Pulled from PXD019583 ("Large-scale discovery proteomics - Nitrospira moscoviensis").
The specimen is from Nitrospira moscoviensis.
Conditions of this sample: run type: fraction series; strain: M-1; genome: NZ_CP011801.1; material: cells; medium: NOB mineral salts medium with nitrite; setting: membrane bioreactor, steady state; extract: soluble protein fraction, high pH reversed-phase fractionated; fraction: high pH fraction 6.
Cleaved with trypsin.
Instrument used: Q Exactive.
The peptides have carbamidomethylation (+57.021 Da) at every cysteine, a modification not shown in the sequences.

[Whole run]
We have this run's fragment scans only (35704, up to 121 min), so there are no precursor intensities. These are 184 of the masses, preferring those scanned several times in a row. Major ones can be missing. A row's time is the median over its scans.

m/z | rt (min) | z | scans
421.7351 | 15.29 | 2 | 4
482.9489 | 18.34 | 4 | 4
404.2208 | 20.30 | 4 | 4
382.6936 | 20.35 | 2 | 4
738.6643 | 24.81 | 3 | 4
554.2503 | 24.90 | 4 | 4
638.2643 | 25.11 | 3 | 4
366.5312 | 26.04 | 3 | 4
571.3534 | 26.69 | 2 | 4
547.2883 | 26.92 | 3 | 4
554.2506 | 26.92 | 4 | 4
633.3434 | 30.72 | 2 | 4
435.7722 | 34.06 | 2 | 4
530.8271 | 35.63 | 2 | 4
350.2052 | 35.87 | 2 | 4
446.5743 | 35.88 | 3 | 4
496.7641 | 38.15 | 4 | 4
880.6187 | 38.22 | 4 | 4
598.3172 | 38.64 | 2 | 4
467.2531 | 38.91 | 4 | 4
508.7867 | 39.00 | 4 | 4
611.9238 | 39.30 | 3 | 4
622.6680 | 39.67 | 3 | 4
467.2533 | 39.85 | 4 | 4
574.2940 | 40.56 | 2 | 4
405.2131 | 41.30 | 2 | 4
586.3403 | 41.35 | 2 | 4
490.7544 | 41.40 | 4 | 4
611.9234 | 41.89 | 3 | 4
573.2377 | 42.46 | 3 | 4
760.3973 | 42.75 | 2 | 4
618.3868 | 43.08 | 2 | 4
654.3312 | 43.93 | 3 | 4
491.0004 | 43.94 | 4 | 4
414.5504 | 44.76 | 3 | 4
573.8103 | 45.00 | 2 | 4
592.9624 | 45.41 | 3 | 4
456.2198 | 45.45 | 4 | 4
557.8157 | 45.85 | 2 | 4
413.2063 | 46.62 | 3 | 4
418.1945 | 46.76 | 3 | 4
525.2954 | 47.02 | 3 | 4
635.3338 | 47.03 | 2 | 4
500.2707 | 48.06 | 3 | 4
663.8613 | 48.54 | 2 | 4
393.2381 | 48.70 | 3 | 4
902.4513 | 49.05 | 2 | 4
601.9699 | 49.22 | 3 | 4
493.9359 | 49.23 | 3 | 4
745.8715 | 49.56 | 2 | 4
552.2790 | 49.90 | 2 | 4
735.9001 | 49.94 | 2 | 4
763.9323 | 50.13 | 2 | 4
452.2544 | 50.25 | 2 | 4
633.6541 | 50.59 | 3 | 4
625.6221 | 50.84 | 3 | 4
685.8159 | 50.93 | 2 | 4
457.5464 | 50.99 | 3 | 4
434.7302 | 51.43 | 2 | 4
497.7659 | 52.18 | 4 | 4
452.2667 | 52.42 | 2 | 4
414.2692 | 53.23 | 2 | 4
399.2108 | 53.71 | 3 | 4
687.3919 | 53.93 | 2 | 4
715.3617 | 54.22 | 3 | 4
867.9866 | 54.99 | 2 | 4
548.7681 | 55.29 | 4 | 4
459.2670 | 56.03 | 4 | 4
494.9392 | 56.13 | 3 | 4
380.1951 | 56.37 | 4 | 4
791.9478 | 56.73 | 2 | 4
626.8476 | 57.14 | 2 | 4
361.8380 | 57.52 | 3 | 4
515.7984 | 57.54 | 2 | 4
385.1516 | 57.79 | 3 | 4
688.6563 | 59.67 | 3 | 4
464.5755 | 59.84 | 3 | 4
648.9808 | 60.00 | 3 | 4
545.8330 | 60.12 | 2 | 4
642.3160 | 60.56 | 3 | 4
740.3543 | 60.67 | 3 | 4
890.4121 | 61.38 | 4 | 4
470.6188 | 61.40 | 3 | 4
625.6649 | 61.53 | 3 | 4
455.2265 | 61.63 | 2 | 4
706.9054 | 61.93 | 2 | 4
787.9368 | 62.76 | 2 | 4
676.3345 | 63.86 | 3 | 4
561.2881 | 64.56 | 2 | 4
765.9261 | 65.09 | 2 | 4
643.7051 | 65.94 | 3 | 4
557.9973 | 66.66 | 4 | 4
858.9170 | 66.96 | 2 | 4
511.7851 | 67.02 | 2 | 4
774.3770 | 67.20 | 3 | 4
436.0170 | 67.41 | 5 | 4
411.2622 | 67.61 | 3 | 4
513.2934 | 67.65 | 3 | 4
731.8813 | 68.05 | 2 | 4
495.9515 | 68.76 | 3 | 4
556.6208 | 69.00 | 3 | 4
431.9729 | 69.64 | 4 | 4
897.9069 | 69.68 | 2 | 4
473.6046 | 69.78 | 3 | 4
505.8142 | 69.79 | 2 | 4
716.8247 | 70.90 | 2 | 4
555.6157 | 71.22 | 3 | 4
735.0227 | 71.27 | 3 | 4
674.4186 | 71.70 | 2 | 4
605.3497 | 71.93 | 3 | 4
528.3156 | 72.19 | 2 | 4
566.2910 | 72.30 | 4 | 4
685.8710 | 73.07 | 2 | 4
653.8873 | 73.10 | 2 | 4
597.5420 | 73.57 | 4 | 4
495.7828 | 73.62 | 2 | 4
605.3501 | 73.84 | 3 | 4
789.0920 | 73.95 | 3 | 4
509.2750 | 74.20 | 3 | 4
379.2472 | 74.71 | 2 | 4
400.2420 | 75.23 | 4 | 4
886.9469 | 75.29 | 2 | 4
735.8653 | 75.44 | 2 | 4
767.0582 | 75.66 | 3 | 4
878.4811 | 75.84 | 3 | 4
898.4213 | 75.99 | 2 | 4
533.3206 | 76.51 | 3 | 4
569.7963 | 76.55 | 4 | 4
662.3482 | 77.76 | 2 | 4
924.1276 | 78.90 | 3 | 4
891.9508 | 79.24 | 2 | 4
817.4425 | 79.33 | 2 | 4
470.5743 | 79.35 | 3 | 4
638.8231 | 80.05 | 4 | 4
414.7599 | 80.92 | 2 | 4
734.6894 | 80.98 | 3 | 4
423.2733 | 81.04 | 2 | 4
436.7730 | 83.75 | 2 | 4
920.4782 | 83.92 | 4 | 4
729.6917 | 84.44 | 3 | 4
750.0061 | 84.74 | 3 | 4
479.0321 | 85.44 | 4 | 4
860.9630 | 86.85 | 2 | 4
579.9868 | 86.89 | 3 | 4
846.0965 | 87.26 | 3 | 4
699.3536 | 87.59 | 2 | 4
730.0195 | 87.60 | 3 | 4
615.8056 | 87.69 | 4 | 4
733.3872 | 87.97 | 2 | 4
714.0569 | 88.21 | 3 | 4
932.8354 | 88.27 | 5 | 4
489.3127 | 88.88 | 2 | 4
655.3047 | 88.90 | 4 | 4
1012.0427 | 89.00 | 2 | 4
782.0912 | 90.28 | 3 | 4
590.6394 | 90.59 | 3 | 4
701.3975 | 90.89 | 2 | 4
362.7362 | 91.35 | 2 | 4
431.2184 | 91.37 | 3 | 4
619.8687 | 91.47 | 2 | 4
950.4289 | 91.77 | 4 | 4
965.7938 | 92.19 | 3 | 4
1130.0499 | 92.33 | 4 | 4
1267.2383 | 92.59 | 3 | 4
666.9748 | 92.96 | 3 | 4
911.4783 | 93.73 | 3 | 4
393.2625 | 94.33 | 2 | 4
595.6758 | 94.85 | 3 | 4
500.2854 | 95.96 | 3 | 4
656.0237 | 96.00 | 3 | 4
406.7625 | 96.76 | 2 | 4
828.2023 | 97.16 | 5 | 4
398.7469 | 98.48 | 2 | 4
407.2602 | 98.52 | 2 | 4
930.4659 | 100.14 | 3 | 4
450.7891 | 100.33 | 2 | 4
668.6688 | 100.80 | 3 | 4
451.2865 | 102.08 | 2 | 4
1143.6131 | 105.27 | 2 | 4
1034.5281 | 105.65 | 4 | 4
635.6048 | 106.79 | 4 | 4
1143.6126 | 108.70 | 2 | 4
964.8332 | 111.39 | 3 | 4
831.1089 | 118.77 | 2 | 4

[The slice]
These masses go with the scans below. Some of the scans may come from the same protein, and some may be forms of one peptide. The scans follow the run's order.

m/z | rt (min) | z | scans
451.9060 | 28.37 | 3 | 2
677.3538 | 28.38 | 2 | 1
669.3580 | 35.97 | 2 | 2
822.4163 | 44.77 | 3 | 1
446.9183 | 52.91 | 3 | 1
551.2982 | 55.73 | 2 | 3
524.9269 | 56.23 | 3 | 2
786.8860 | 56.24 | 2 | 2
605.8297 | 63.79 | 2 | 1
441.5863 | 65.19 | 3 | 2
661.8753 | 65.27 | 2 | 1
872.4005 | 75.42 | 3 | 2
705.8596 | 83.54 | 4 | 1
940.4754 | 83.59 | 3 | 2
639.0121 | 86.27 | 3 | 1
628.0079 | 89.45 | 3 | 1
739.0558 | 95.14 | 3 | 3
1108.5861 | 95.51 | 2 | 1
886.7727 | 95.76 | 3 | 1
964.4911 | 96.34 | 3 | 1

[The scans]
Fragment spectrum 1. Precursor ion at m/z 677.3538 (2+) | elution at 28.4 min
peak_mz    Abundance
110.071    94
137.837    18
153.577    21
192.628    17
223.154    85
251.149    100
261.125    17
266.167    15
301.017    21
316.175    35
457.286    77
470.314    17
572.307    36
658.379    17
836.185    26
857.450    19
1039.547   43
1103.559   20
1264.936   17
Peptide call: HLM(ox)VWVN(deam)GKPR
How sure: 0.75
Matched peaks:
b2	251.149
immonium H	110.071
a2	223.154
y4	457.286
y5	572.307
y9	1103.559
y7	857.450
internal LM(ox)	261.125

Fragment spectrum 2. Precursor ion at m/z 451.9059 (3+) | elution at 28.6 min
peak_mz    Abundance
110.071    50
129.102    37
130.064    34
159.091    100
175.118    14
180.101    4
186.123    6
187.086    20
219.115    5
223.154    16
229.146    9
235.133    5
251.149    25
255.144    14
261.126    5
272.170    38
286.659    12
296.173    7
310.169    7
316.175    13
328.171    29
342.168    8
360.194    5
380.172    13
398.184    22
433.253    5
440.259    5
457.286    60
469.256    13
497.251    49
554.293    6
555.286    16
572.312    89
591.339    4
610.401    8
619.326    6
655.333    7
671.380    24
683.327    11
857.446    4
Peptide call: HLM(ox)VWVN(deam)GKPR
How sure: 0.99
Matched peaks:
immonium W	159.091
y5	572.312
y4	457.286
immonium H	110.071
b4	497.251
y2	272.170
b2	251.149
y6	671.380
b3	398.184
a2	223.154
y5-NH3	555.286
y2-NH3	255.144
y1	175.118
a4	469.256
b3-H2O	380.172
y5²⁺	286.659
b5	683.327
y4²⁺	229.146
b5²⁺	342.168
a5	655.333
internal GK	186.123
b4-CH4SO	433.253
y4-NH3	440.259
internal LM(ox)V	360.194
internal LM(ox)	261.126

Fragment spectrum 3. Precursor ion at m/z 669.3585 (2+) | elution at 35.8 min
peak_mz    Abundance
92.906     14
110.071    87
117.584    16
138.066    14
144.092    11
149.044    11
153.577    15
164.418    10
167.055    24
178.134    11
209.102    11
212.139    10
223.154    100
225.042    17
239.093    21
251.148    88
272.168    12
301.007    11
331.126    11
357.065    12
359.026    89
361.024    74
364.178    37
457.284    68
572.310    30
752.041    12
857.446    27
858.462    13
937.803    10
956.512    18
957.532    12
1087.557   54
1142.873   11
Compared with scan 2, the neutral mass is about 15.99 Da lighter. Shared peaks include scan 2's b2, y2, y4 and y5.
Peptide call: HLMVWVN(deam)GKPR
How sure: 0.99
Matched peaks:
a2	223.154
b2	251.148
immonium H	110.071
y4	457.284
y9	1087.557
b3-H2O	364.178
y5	572.310
y7	857.446
y8	956.512
y2	272.168

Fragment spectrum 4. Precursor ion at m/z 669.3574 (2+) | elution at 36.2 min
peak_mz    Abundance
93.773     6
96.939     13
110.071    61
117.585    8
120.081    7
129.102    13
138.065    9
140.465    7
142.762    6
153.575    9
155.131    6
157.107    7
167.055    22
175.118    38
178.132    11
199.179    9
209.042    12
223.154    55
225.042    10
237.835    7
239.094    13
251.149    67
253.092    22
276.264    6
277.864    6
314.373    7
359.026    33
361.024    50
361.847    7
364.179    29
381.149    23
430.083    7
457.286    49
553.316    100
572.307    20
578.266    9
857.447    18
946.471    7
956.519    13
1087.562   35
The same precursor as scan 3 and at about the same time. The peaks in common include that scan's b2, y4, y5, y7, y8 and y9.
Peptide call: HLMVWVN(deam)GKPR
How sure: 0.98
Matched peaks:
b2	251.149
immonium H	110.071
a2	223.154
y4	457.286
y1	175.118
y9	1087.562
b3-H2O	364.179
y5	572.307
y7	857.447
y8	956.519
y1-H2O	157.107

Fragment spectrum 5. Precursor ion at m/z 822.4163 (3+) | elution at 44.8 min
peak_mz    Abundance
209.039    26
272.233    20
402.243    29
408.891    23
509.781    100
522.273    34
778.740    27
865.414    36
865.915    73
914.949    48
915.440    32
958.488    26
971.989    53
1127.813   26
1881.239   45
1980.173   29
Peptide call: MKYVIVHAEGMADHPRPELGGR selected as M+2
How sure: 0.60
Matched peaks:
y9²⁺	509.781
y16²⁺ 13C	865.915
y17²⁺	914.949
y16²⁺	865.414
b4	522.273
y4	402.243

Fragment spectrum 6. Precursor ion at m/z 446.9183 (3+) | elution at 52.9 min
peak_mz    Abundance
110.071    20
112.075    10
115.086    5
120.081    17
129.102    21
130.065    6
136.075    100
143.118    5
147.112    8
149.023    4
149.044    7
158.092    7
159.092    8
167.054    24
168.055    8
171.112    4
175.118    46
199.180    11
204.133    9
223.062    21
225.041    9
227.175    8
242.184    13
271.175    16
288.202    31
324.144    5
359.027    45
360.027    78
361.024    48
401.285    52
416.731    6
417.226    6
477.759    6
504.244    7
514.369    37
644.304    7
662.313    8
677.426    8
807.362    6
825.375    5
Peptide call: KLM(ox)DASYLILR
How sure: 0.99
Matched peaks:
immonium Y	136.075
y3	401.285
y1	175.118
y4	514.369
y2	288.202
y2-NH3	271.175
b2	242.184
internal LI-CO	199.180
internal LI	227.175
b6	662.313
y5	677.426
b6-H2O	644.304
y1-NH3	158.092
b4	504.244
b7-H2O	807.362
b7	825.375

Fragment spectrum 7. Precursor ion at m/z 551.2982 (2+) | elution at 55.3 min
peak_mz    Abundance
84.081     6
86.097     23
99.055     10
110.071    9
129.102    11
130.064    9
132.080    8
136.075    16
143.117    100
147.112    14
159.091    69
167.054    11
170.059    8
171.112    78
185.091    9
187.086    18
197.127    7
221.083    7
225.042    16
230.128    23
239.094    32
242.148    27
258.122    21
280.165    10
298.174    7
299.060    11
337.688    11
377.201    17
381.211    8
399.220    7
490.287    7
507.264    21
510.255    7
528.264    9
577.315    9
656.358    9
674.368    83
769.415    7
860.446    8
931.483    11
Peptide call: AVAWPSLTEK
How sure: 0.99
Matched peaks:
a2	143.117
y6	674.368
b2	171.112
immonium W	159.091
b3	242.148
immonium L/I	86.097
internal AW-CO	230.128
b5-H2O	507.264
internal AW	258.122
y3	377.201
y1	147.112
y8	931.483
y1-H2O	129.102
y6²⁺	337.688
internal PSL-H2O	280.165
y6-H2O	656.358
y5	577.315
internal PS	185.091
internal PSLTE	528.264
y7	860.446
internal PSLT	399.220
y4	490.287
internal PSL	298.174
immonium K-NH3	84.081

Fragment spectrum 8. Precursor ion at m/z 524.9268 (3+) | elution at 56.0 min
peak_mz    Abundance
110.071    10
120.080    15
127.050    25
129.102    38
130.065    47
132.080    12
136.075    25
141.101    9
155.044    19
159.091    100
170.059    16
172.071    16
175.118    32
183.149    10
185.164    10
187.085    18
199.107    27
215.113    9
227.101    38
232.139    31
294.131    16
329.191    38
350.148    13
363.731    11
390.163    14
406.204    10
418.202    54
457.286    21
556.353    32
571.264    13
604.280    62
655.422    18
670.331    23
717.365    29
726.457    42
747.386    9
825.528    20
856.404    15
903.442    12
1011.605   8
Peptide call: KPANCVWLWGEGR
How sure: 0.99
Matched peaks:
immonium W	159.091
y5	604.280
y4	418.202
y1	175.118
y2	232.139
y6	717.365
b6	670.331
y5-NH3²⁺	294.131
b7	856.404
b5	571.264
y7	903.442
y2-NH3	215.113
Probably mixed in: GNPEYWVAVVKPGR (3+, m/z 524.61): b2 172.071, y3 329.191, y4 457.286, y5 556.353, y6 655.422, y7 726.457, y8 825.528, y9 1011.605

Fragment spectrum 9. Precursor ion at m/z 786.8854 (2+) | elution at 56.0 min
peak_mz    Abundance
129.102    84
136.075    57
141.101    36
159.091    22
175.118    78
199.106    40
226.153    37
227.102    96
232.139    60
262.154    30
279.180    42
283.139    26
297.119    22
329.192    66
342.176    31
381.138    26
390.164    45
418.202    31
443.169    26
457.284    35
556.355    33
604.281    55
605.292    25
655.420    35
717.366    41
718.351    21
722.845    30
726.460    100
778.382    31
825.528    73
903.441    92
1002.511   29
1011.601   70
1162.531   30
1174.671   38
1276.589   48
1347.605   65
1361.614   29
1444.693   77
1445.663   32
The same neutral mass as scan 8, at another charge and at about the same time. The peaks in common include that scan's y1, y2, y4, y5, y6 and y7.
Peptide call: KPANCVWLWGEGR
How sure: 0.99
Matched peaks:
y7	903.441
y1	175.118
y11	1347.605
y2	232.139
y5	604.281
y10	1276.589
b3-H2O	279.180
y6	717.366
b2	226.153
y4	418.202
p-NH3²⁺	778.382
y9	1162.531
y12²⁺	722.845
y8	1002.511
internal PANC	443.169
internal PAN	283.139
immonium W	159.091
Probably mixed in: GNPEYWVAVVKPGR (2+, m/z 786.42): y3 329.192, y4 457.284, y5 556.355, y6 655.420, y7 726.460, y8 825.528, y9 1011.601, y10 1174.671

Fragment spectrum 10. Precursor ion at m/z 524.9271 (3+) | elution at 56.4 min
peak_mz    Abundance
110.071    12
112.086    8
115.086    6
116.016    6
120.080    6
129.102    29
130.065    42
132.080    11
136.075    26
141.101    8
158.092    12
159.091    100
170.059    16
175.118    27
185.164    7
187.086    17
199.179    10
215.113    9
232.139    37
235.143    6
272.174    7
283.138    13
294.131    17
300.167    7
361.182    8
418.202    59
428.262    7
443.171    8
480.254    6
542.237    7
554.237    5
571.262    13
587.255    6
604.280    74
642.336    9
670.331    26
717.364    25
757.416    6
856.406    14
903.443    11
Same precursor as scan 8 and at about the same time. The peaks in common include scan 8's b6, b7, y1, y2, y4, y5, y6 and y7.
Peptide call: KPANCVWLWGEGR
How sure: 0.99
Matched peaks:
immonium W	159.091
y5	604.280
y4	418.202
y2	232.139
y1	175.118
b6	670.331
y6	717.364
y5-NH3²⁺	294.131
b7	856.406
b5	571.262
internal PAN	283.138
y1-NH3	158.092
y7	903.443
y2-NH3	215.113
a6	642.336
internal PANC	443.171
immonium R-NH3	112.086
y3	361.182
internal WL-CO	272.174
internal WL	300.167
internal PANCV	542.237
y5-NH3	587.255
b5-NH3	554.237

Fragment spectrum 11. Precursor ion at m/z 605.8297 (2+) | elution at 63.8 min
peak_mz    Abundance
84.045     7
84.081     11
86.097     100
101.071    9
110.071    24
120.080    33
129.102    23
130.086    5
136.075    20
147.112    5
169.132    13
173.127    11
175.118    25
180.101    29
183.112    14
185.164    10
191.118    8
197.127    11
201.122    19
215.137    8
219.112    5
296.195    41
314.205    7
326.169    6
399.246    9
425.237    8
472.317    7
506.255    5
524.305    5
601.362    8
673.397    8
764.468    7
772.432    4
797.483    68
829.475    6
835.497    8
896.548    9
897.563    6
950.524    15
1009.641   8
Peptide call: LM(ox)DASYLILR
How sure: 0.75
Other possibilities: AFYGVGSVVGVR 0.10
Matched peaks, taking the likeliest candidate:
immonium L/I	86.097
y1	175.118
immonium Y	136.075
y8	950.524
b2-CH4SO	197.127
y7	835.497
y6	764.468

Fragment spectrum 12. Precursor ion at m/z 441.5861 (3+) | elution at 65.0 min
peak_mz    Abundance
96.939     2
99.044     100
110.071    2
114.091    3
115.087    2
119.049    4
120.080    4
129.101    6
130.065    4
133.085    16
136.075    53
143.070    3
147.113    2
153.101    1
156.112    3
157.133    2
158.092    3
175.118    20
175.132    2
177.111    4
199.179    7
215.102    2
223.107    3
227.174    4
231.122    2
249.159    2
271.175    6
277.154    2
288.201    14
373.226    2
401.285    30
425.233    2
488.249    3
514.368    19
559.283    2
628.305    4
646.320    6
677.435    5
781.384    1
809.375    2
Compared with scan 6, the neutral mass is about 16.00 Da lighter. The peaks in common include scan 6's y1, y2, y3, y4 and y5. Shifted by that mass: that scan's b4 to 488.249, b6 to 646.320, b7 to 809.375.
Peptide call: KLMDASYLILR
How sure: 0.99
Matched peaks:
immonium Y	136.075
y3	401.285
y1	175.118
y4	514.368
y2	288.201
internal LI-CO	199.179
b6	646.320
y2-NH3	271.175
y5	677.435
internal LI	227.174
b6-H2O	628.305
y1-NH3	158.092
b4	488.249
internal YL-CO	249.159
b5	559.283
b3	373.226
b7	809.375
internal YL	277.154
a7	781.384

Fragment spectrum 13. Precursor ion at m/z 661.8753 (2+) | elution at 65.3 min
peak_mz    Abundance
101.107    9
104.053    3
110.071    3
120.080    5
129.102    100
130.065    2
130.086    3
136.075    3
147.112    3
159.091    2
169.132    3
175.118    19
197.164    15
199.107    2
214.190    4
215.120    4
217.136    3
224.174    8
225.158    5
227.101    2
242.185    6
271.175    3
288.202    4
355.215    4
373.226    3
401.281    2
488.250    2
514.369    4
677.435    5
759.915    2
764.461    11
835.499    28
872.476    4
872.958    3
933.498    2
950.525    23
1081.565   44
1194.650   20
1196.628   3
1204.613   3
Same neutral mass as scan 12, at another charge and at about the same time. Recurring here: scan 12's b3, b4, y1, y2, y3, y4 and y5.
Peptide call: KLMDASYLILR
How sure: 0.99
Matched peaks:
y9	1081.565
y7	835.499
y8	950.525
y10	1194.650
y1	175.118
y6	764.461
a1	101.107
b2-H2O	224.174
b2	242.185
b2-NH3	225.158
y5	677.435
b3-H2O	355.215
y4	514.369
y2	288.202
a2	214.190
b3	373.226
immonium Y	136.075
y2-NH3	271.175
immonium M	104.053
y3	401.281
b4	488.250
y8-NH3	933.498

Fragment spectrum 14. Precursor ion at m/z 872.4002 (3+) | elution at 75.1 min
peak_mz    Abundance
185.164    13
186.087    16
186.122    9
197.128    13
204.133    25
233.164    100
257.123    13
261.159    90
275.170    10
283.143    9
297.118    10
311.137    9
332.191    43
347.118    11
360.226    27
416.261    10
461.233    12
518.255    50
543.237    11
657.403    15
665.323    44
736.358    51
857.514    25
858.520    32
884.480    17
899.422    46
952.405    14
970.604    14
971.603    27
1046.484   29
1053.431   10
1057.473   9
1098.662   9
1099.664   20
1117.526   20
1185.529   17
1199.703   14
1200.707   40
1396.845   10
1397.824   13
Peptide call: FLVVCDHGEGAQGQAFYAFGEGAGK
How sure: 0.99
Matched peaks:
a2	233.164
b2	261.159
y8	736.358
y6	518.255
y9	899.422
y7	665.323
y4	332.191
y10	1046.484
b3	360.226
y2	204.133
y11	1117.526
b11	1185.529
internal QG	186.087
internal GAQ	257.123
y5	461.233
y3	275.170
b9	1057.473
internal FY-CO	283.143
internal FY	311.137
y2-H2O	186.122
Probably mixed in: SSGDPVTQITVLQGAIR (2+, m/z 871.47): b4 347.118, y4 416.261, b6 543.237, y6 657.403, y8 857.514, y9 970.604, y10 1098.662, y11 1199.703

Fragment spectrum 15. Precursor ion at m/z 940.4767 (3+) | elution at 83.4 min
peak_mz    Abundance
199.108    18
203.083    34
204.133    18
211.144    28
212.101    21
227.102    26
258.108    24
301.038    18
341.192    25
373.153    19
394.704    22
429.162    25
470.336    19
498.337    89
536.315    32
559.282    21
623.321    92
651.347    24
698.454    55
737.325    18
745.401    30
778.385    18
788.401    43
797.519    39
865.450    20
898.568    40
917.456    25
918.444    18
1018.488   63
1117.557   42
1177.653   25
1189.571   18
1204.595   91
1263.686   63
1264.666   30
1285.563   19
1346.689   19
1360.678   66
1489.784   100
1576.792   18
Peptide call: KFYQGPGPLEAASLGVSVTEHDVVYR
How sure: 0.90
Matched peaks:
y10	1204.595
y12	1360.678
y8	1018.488
y6	788.401
b10	1117.557
y4	536.315
y7	917.456
y5	651.347
y6²⁺	394.704
b10²⁺	559.282
internal GPG	212.101
b13	1346.689
b7	778.385

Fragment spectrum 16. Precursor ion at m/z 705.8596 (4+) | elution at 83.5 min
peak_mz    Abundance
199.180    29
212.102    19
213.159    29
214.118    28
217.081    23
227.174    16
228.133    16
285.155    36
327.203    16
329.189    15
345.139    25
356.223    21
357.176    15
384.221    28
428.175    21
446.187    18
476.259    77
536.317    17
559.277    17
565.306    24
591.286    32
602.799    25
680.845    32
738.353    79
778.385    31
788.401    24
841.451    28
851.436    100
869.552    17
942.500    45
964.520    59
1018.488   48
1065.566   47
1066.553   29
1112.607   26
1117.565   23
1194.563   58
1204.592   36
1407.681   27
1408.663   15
Peptide call: KFYQGPGPLEAASLGVSVTEHDVVYR selected as M+1
How sure: 0.90
Matched peaks:
y8	1018.488
y10	1204.592
y12²⁺	680.845
b7	778.385
y10²⁺	602.799
y6	788.401
b10	1117.565
y4	536.317

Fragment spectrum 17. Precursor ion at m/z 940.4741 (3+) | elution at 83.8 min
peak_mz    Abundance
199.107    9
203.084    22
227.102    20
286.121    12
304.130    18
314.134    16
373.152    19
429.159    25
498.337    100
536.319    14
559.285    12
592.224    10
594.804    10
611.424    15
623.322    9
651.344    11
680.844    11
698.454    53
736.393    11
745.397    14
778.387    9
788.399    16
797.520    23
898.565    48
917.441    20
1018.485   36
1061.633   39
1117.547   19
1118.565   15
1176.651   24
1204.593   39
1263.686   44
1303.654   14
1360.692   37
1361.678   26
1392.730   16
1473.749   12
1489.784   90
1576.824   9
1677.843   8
The same precursor as scan 15 and at about the same time. Shared peaks include that scan's b10²⁺, y4, y5, y6, y7, y8, y10 and y12.
Peptide call: KFYQGPGPLEAASLGVSVTEHDVVYR
How sure: 0.90
Matched peaks:
y10	1204.593
y12	1360.692
y8	1018.485
y7	917.441
b10	1117.547
y6	788.399
y22-NH3²⁺	1118.565
y11	1303.654
y4	536.319
y13	1473.749
b10²⁺	559.285
y12²⁺	680.844
y5	651.344
b11²⁺	594.804
b7	778.387

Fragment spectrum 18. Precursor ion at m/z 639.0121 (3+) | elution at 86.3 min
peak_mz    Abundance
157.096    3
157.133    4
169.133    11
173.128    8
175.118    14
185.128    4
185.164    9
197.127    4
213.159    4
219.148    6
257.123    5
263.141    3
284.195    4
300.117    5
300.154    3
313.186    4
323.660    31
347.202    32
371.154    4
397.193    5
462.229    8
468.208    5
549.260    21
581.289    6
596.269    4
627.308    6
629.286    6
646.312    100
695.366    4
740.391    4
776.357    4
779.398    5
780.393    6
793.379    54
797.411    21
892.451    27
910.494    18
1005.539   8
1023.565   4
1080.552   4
Peptide call: LAQQGELGLLVFPSDATR
How sure: 0.99
Matched peaks:
y6	646.312
y7	793.379
y3	347.202
y6²⁺	323.660
y8	892.451
y5	549.260
b8	797.411
b9	910.494
y1	175.118
internal LV-CO	185.164
y9	1005.539
y4	462.229
b6	627.308
y6-NH3	629.286
y7²⁺	397.193
internal PSD	300.117
b8-H2O	779.398
internal QQ	257.123
internal LGL	284.195
internal LV	213.159
b2	185.128
internal PSDA	371.154
y7-NH3	776.357
a2	157.133
b3	313.186
b7	740.391
internal GEL	300.154

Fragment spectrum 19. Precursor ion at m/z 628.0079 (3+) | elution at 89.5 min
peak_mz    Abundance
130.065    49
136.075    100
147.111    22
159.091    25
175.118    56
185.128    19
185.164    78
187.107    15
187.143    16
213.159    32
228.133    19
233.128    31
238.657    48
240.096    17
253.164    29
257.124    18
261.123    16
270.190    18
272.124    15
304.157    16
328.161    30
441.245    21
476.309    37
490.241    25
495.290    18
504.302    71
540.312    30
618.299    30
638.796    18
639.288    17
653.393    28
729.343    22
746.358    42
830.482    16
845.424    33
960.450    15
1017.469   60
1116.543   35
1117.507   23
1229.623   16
Peptide call: LVGAQAIIVGDVQQWER
How sure: 0.99
Matched peaks:
a2	185.164
y8	1017.469
y1	175.118
y5	746.358
y9	1116.543
y6	845.424
b2	213.159
y4	618.299
internal GAQA	328.161
b6	540.312
b7	653.393
immonium W	159.091
y3	490.241
internal VQ	228.133
internal AI	185.128
internal QQ	257.124
y2	304.157
y10	1229.623
internal VGD	272.124
y7	960.450

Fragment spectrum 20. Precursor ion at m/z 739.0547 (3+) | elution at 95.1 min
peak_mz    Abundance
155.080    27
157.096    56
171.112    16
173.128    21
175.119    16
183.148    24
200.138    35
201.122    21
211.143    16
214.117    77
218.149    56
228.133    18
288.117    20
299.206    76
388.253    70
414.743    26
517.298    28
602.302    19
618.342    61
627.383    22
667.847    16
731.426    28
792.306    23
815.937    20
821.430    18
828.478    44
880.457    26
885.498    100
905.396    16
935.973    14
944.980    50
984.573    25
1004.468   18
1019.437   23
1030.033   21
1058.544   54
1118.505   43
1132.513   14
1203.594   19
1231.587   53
Peptide call: VGGIEEFDRDLVGPLTEGLAK
How sure: 0.99
Matched peaks:
y9	885.498
b3	214.117
y4	388.253
y6	618.342
y2	218.149
b2	157.096
y20²⁺	1058.544
b11	1231.587
y17²⁺	944.980
y8	828.478
b10	1118.505
y2-H2O	200.138
y7	731.426
y5	517.298
internal GP	155.080
y8²⁺	414.743
y16²⁺	880.457
y10	984.573
internal PL-CO	183.148
y2-NH3	201.122
y19²⁺	1030.033
y15²⁺	815.937
internal TEG	288.117
a11	1203.594
internal GGI	228.133
internal GI	171.112
internal PL	211.143
y17-H2O²⁺	935.973

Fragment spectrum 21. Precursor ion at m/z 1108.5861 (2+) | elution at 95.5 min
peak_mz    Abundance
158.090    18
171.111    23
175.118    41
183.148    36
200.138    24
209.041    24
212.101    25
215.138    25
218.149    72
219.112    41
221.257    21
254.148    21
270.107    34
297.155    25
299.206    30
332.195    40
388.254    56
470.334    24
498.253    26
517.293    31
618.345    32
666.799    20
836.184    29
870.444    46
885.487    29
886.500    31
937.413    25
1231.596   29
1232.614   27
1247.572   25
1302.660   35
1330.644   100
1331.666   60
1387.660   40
Peptide call: VGGIEEFDRDLVGPLTEGLAK selected as M+1
How sure: 0.90
Matched peaks:
b12	1330.644
y2	218.149
y4	388.254
b13	1387.660
a12	1302.660
y6	618.345
y5	517.293
y9	885.487
b11	1231.596
internal PLTEG	498.253
y2-H2O	200.138
internal VGP	254.148

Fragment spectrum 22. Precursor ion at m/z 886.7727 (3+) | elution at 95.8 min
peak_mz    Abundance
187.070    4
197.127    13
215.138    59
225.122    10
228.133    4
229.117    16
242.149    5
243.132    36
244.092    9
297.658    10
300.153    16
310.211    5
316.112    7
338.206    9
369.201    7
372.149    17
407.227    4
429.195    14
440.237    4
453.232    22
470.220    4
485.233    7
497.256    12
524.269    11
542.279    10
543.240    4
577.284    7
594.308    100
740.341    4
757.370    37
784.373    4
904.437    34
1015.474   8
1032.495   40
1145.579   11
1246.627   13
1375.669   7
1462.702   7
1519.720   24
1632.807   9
Peptide call: ELIDAINEQLGSETIQFYPGAGHR
How sure: 0.99
Matched peaks:
y6	594.308
a2	215.138
y9	1032.495
y7	757.370
b2	243.132
y8	904.437
y14	1519.720
b4-H2O	453.232
internal NEQ	372.149
internal IDA	300.153
internal ID	229.117
y11	1246.627
y5	497.256
y10	1145.579
b5-H2O	524.269
b2-H2O	225.122
y6²⁺	297.658
b5	542.279
b3-H2O	338.206
internal NE	244.092
y15	1632.807
y9-NH3	1015.474
y13	1462.702
y3	369.201
internal INEQ	485.233
y6-NH3	577.284
y12	1375.669
internal QL	242.149
internal DA	187.070
y7-NH3	740.341
y4	440.237
internal IN	228.133

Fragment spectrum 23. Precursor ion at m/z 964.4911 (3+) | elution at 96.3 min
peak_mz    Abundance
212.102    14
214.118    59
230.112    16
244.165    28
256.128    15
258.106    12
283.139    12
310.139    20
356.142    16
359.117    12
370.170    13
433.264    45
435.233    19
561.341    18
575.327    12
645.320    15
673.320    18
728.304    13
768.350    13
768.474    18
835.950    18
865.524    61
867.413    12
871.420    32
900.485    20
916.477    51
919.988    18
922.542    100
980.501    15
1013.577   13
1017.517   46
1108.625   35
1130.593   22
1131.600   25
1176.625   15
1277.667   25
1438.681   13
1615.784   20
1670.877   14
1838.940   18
Peptide call: EYPQHIVLVN(deam)DELCAWGPPAAILQR selected as M+1
How sure: 0.55
Other possibilities: EYPQHIVLVNDELCAWGPPAAILQR selected as M+2 0.35
Matched peaks, taking the likeliest candidate:
y9	922.542
y8	865.524
y8²⁺	433.264
y10	1108.625
y7	768.474
b12	1438.681
internal PQHIV	575.327

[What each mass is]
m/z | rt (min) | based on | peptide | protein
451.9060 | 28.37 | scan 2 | HLM(ox)VWVN(deam)GKPR | apgM
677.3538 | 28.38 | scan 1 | HLM(ox)VWVN(deam)GKPR (uncertain) | apgM, if the peptide is right
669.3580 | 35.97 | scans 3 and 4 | HLMVWVN(deam)GKPR | apgM
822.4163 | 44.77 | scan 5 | MKYVIVHAEGMADHPRPELGGR selected as M+2 (uncertain) | apgM, if the peptide is right
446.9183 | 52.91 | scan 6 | KLM(ox)DASYLILR | apgM
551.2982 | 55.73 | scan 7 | AVAWPSLTEK | apgM
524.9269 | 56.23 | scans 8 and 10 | KPANCVWLWGEGR | apgM
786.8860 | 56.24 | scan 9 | KPANCVWLWGEGR | apgM
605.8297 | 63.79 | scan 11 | LM(ox)DASYLILR (uncertain) | apgM, if the peptide is right
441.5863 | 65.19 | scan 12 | KLMDASYLILR | apgM
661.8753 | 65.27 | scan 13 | KLMDASYLILR | apgM
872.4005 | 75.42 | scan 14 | FLVVCDHGEGAQGQAFYAFGEGAGK | apgM
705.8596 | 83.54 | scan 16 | KFYQGPGPLEAASLGVSVTEHDVVYR selected as M+1 | apgM
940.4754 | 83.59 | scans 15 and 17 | KFYQGPGPLEAASLGVSVTEHDVVYR | apgM
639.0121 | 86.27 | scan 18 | LAQQGELGLLVFPSDATR | apgM
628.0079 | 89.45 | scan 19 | LVGAQAIIVGDVQQWER | PDZ domain-containing protein (A0A0K2GGA6)
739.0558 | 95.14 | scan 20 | VGGIEEFDRDLVGPLTEGLAK | apgM
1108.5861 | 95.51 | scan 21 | VGGIEEFDRDLVGPLTEGLAK selected as M+1 | apgM
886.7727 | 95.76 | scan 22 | ELIDAINEQLGSETIQFYPGAGHR | apgM
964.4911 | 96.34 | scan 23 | EYPQHIVLVN(deam)DELCAWGPPAAILQR selected as M+1 (uncertain) | PDZ domain-containing protein (A0A0K2GGA6)

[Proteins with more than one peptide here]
- Scans 2, 3, 4, 6, 7, 8, 9, 10, 12, 13, 14, 15, 16, 17, 18, 20, 21 and 22: 9 peptides of Putative 2,3-bisphosphoglycerate-independent phosphoglycerate mutase (apgM, A0A0K2GIS0). These scans cover residues 36-53, 70-95, 136-170, 199-209, 223-245, 318-338 and 344-368 of its 403 residues. Scans 1, 5 and 11 may belong here too.
- Scans 19 and 23: 2 peptides of PDZ domain-containing protein (NITMOv2_3593, A0A0K2GGA6). These scans cover residues 112-136 and 241-257 of its 412 residues.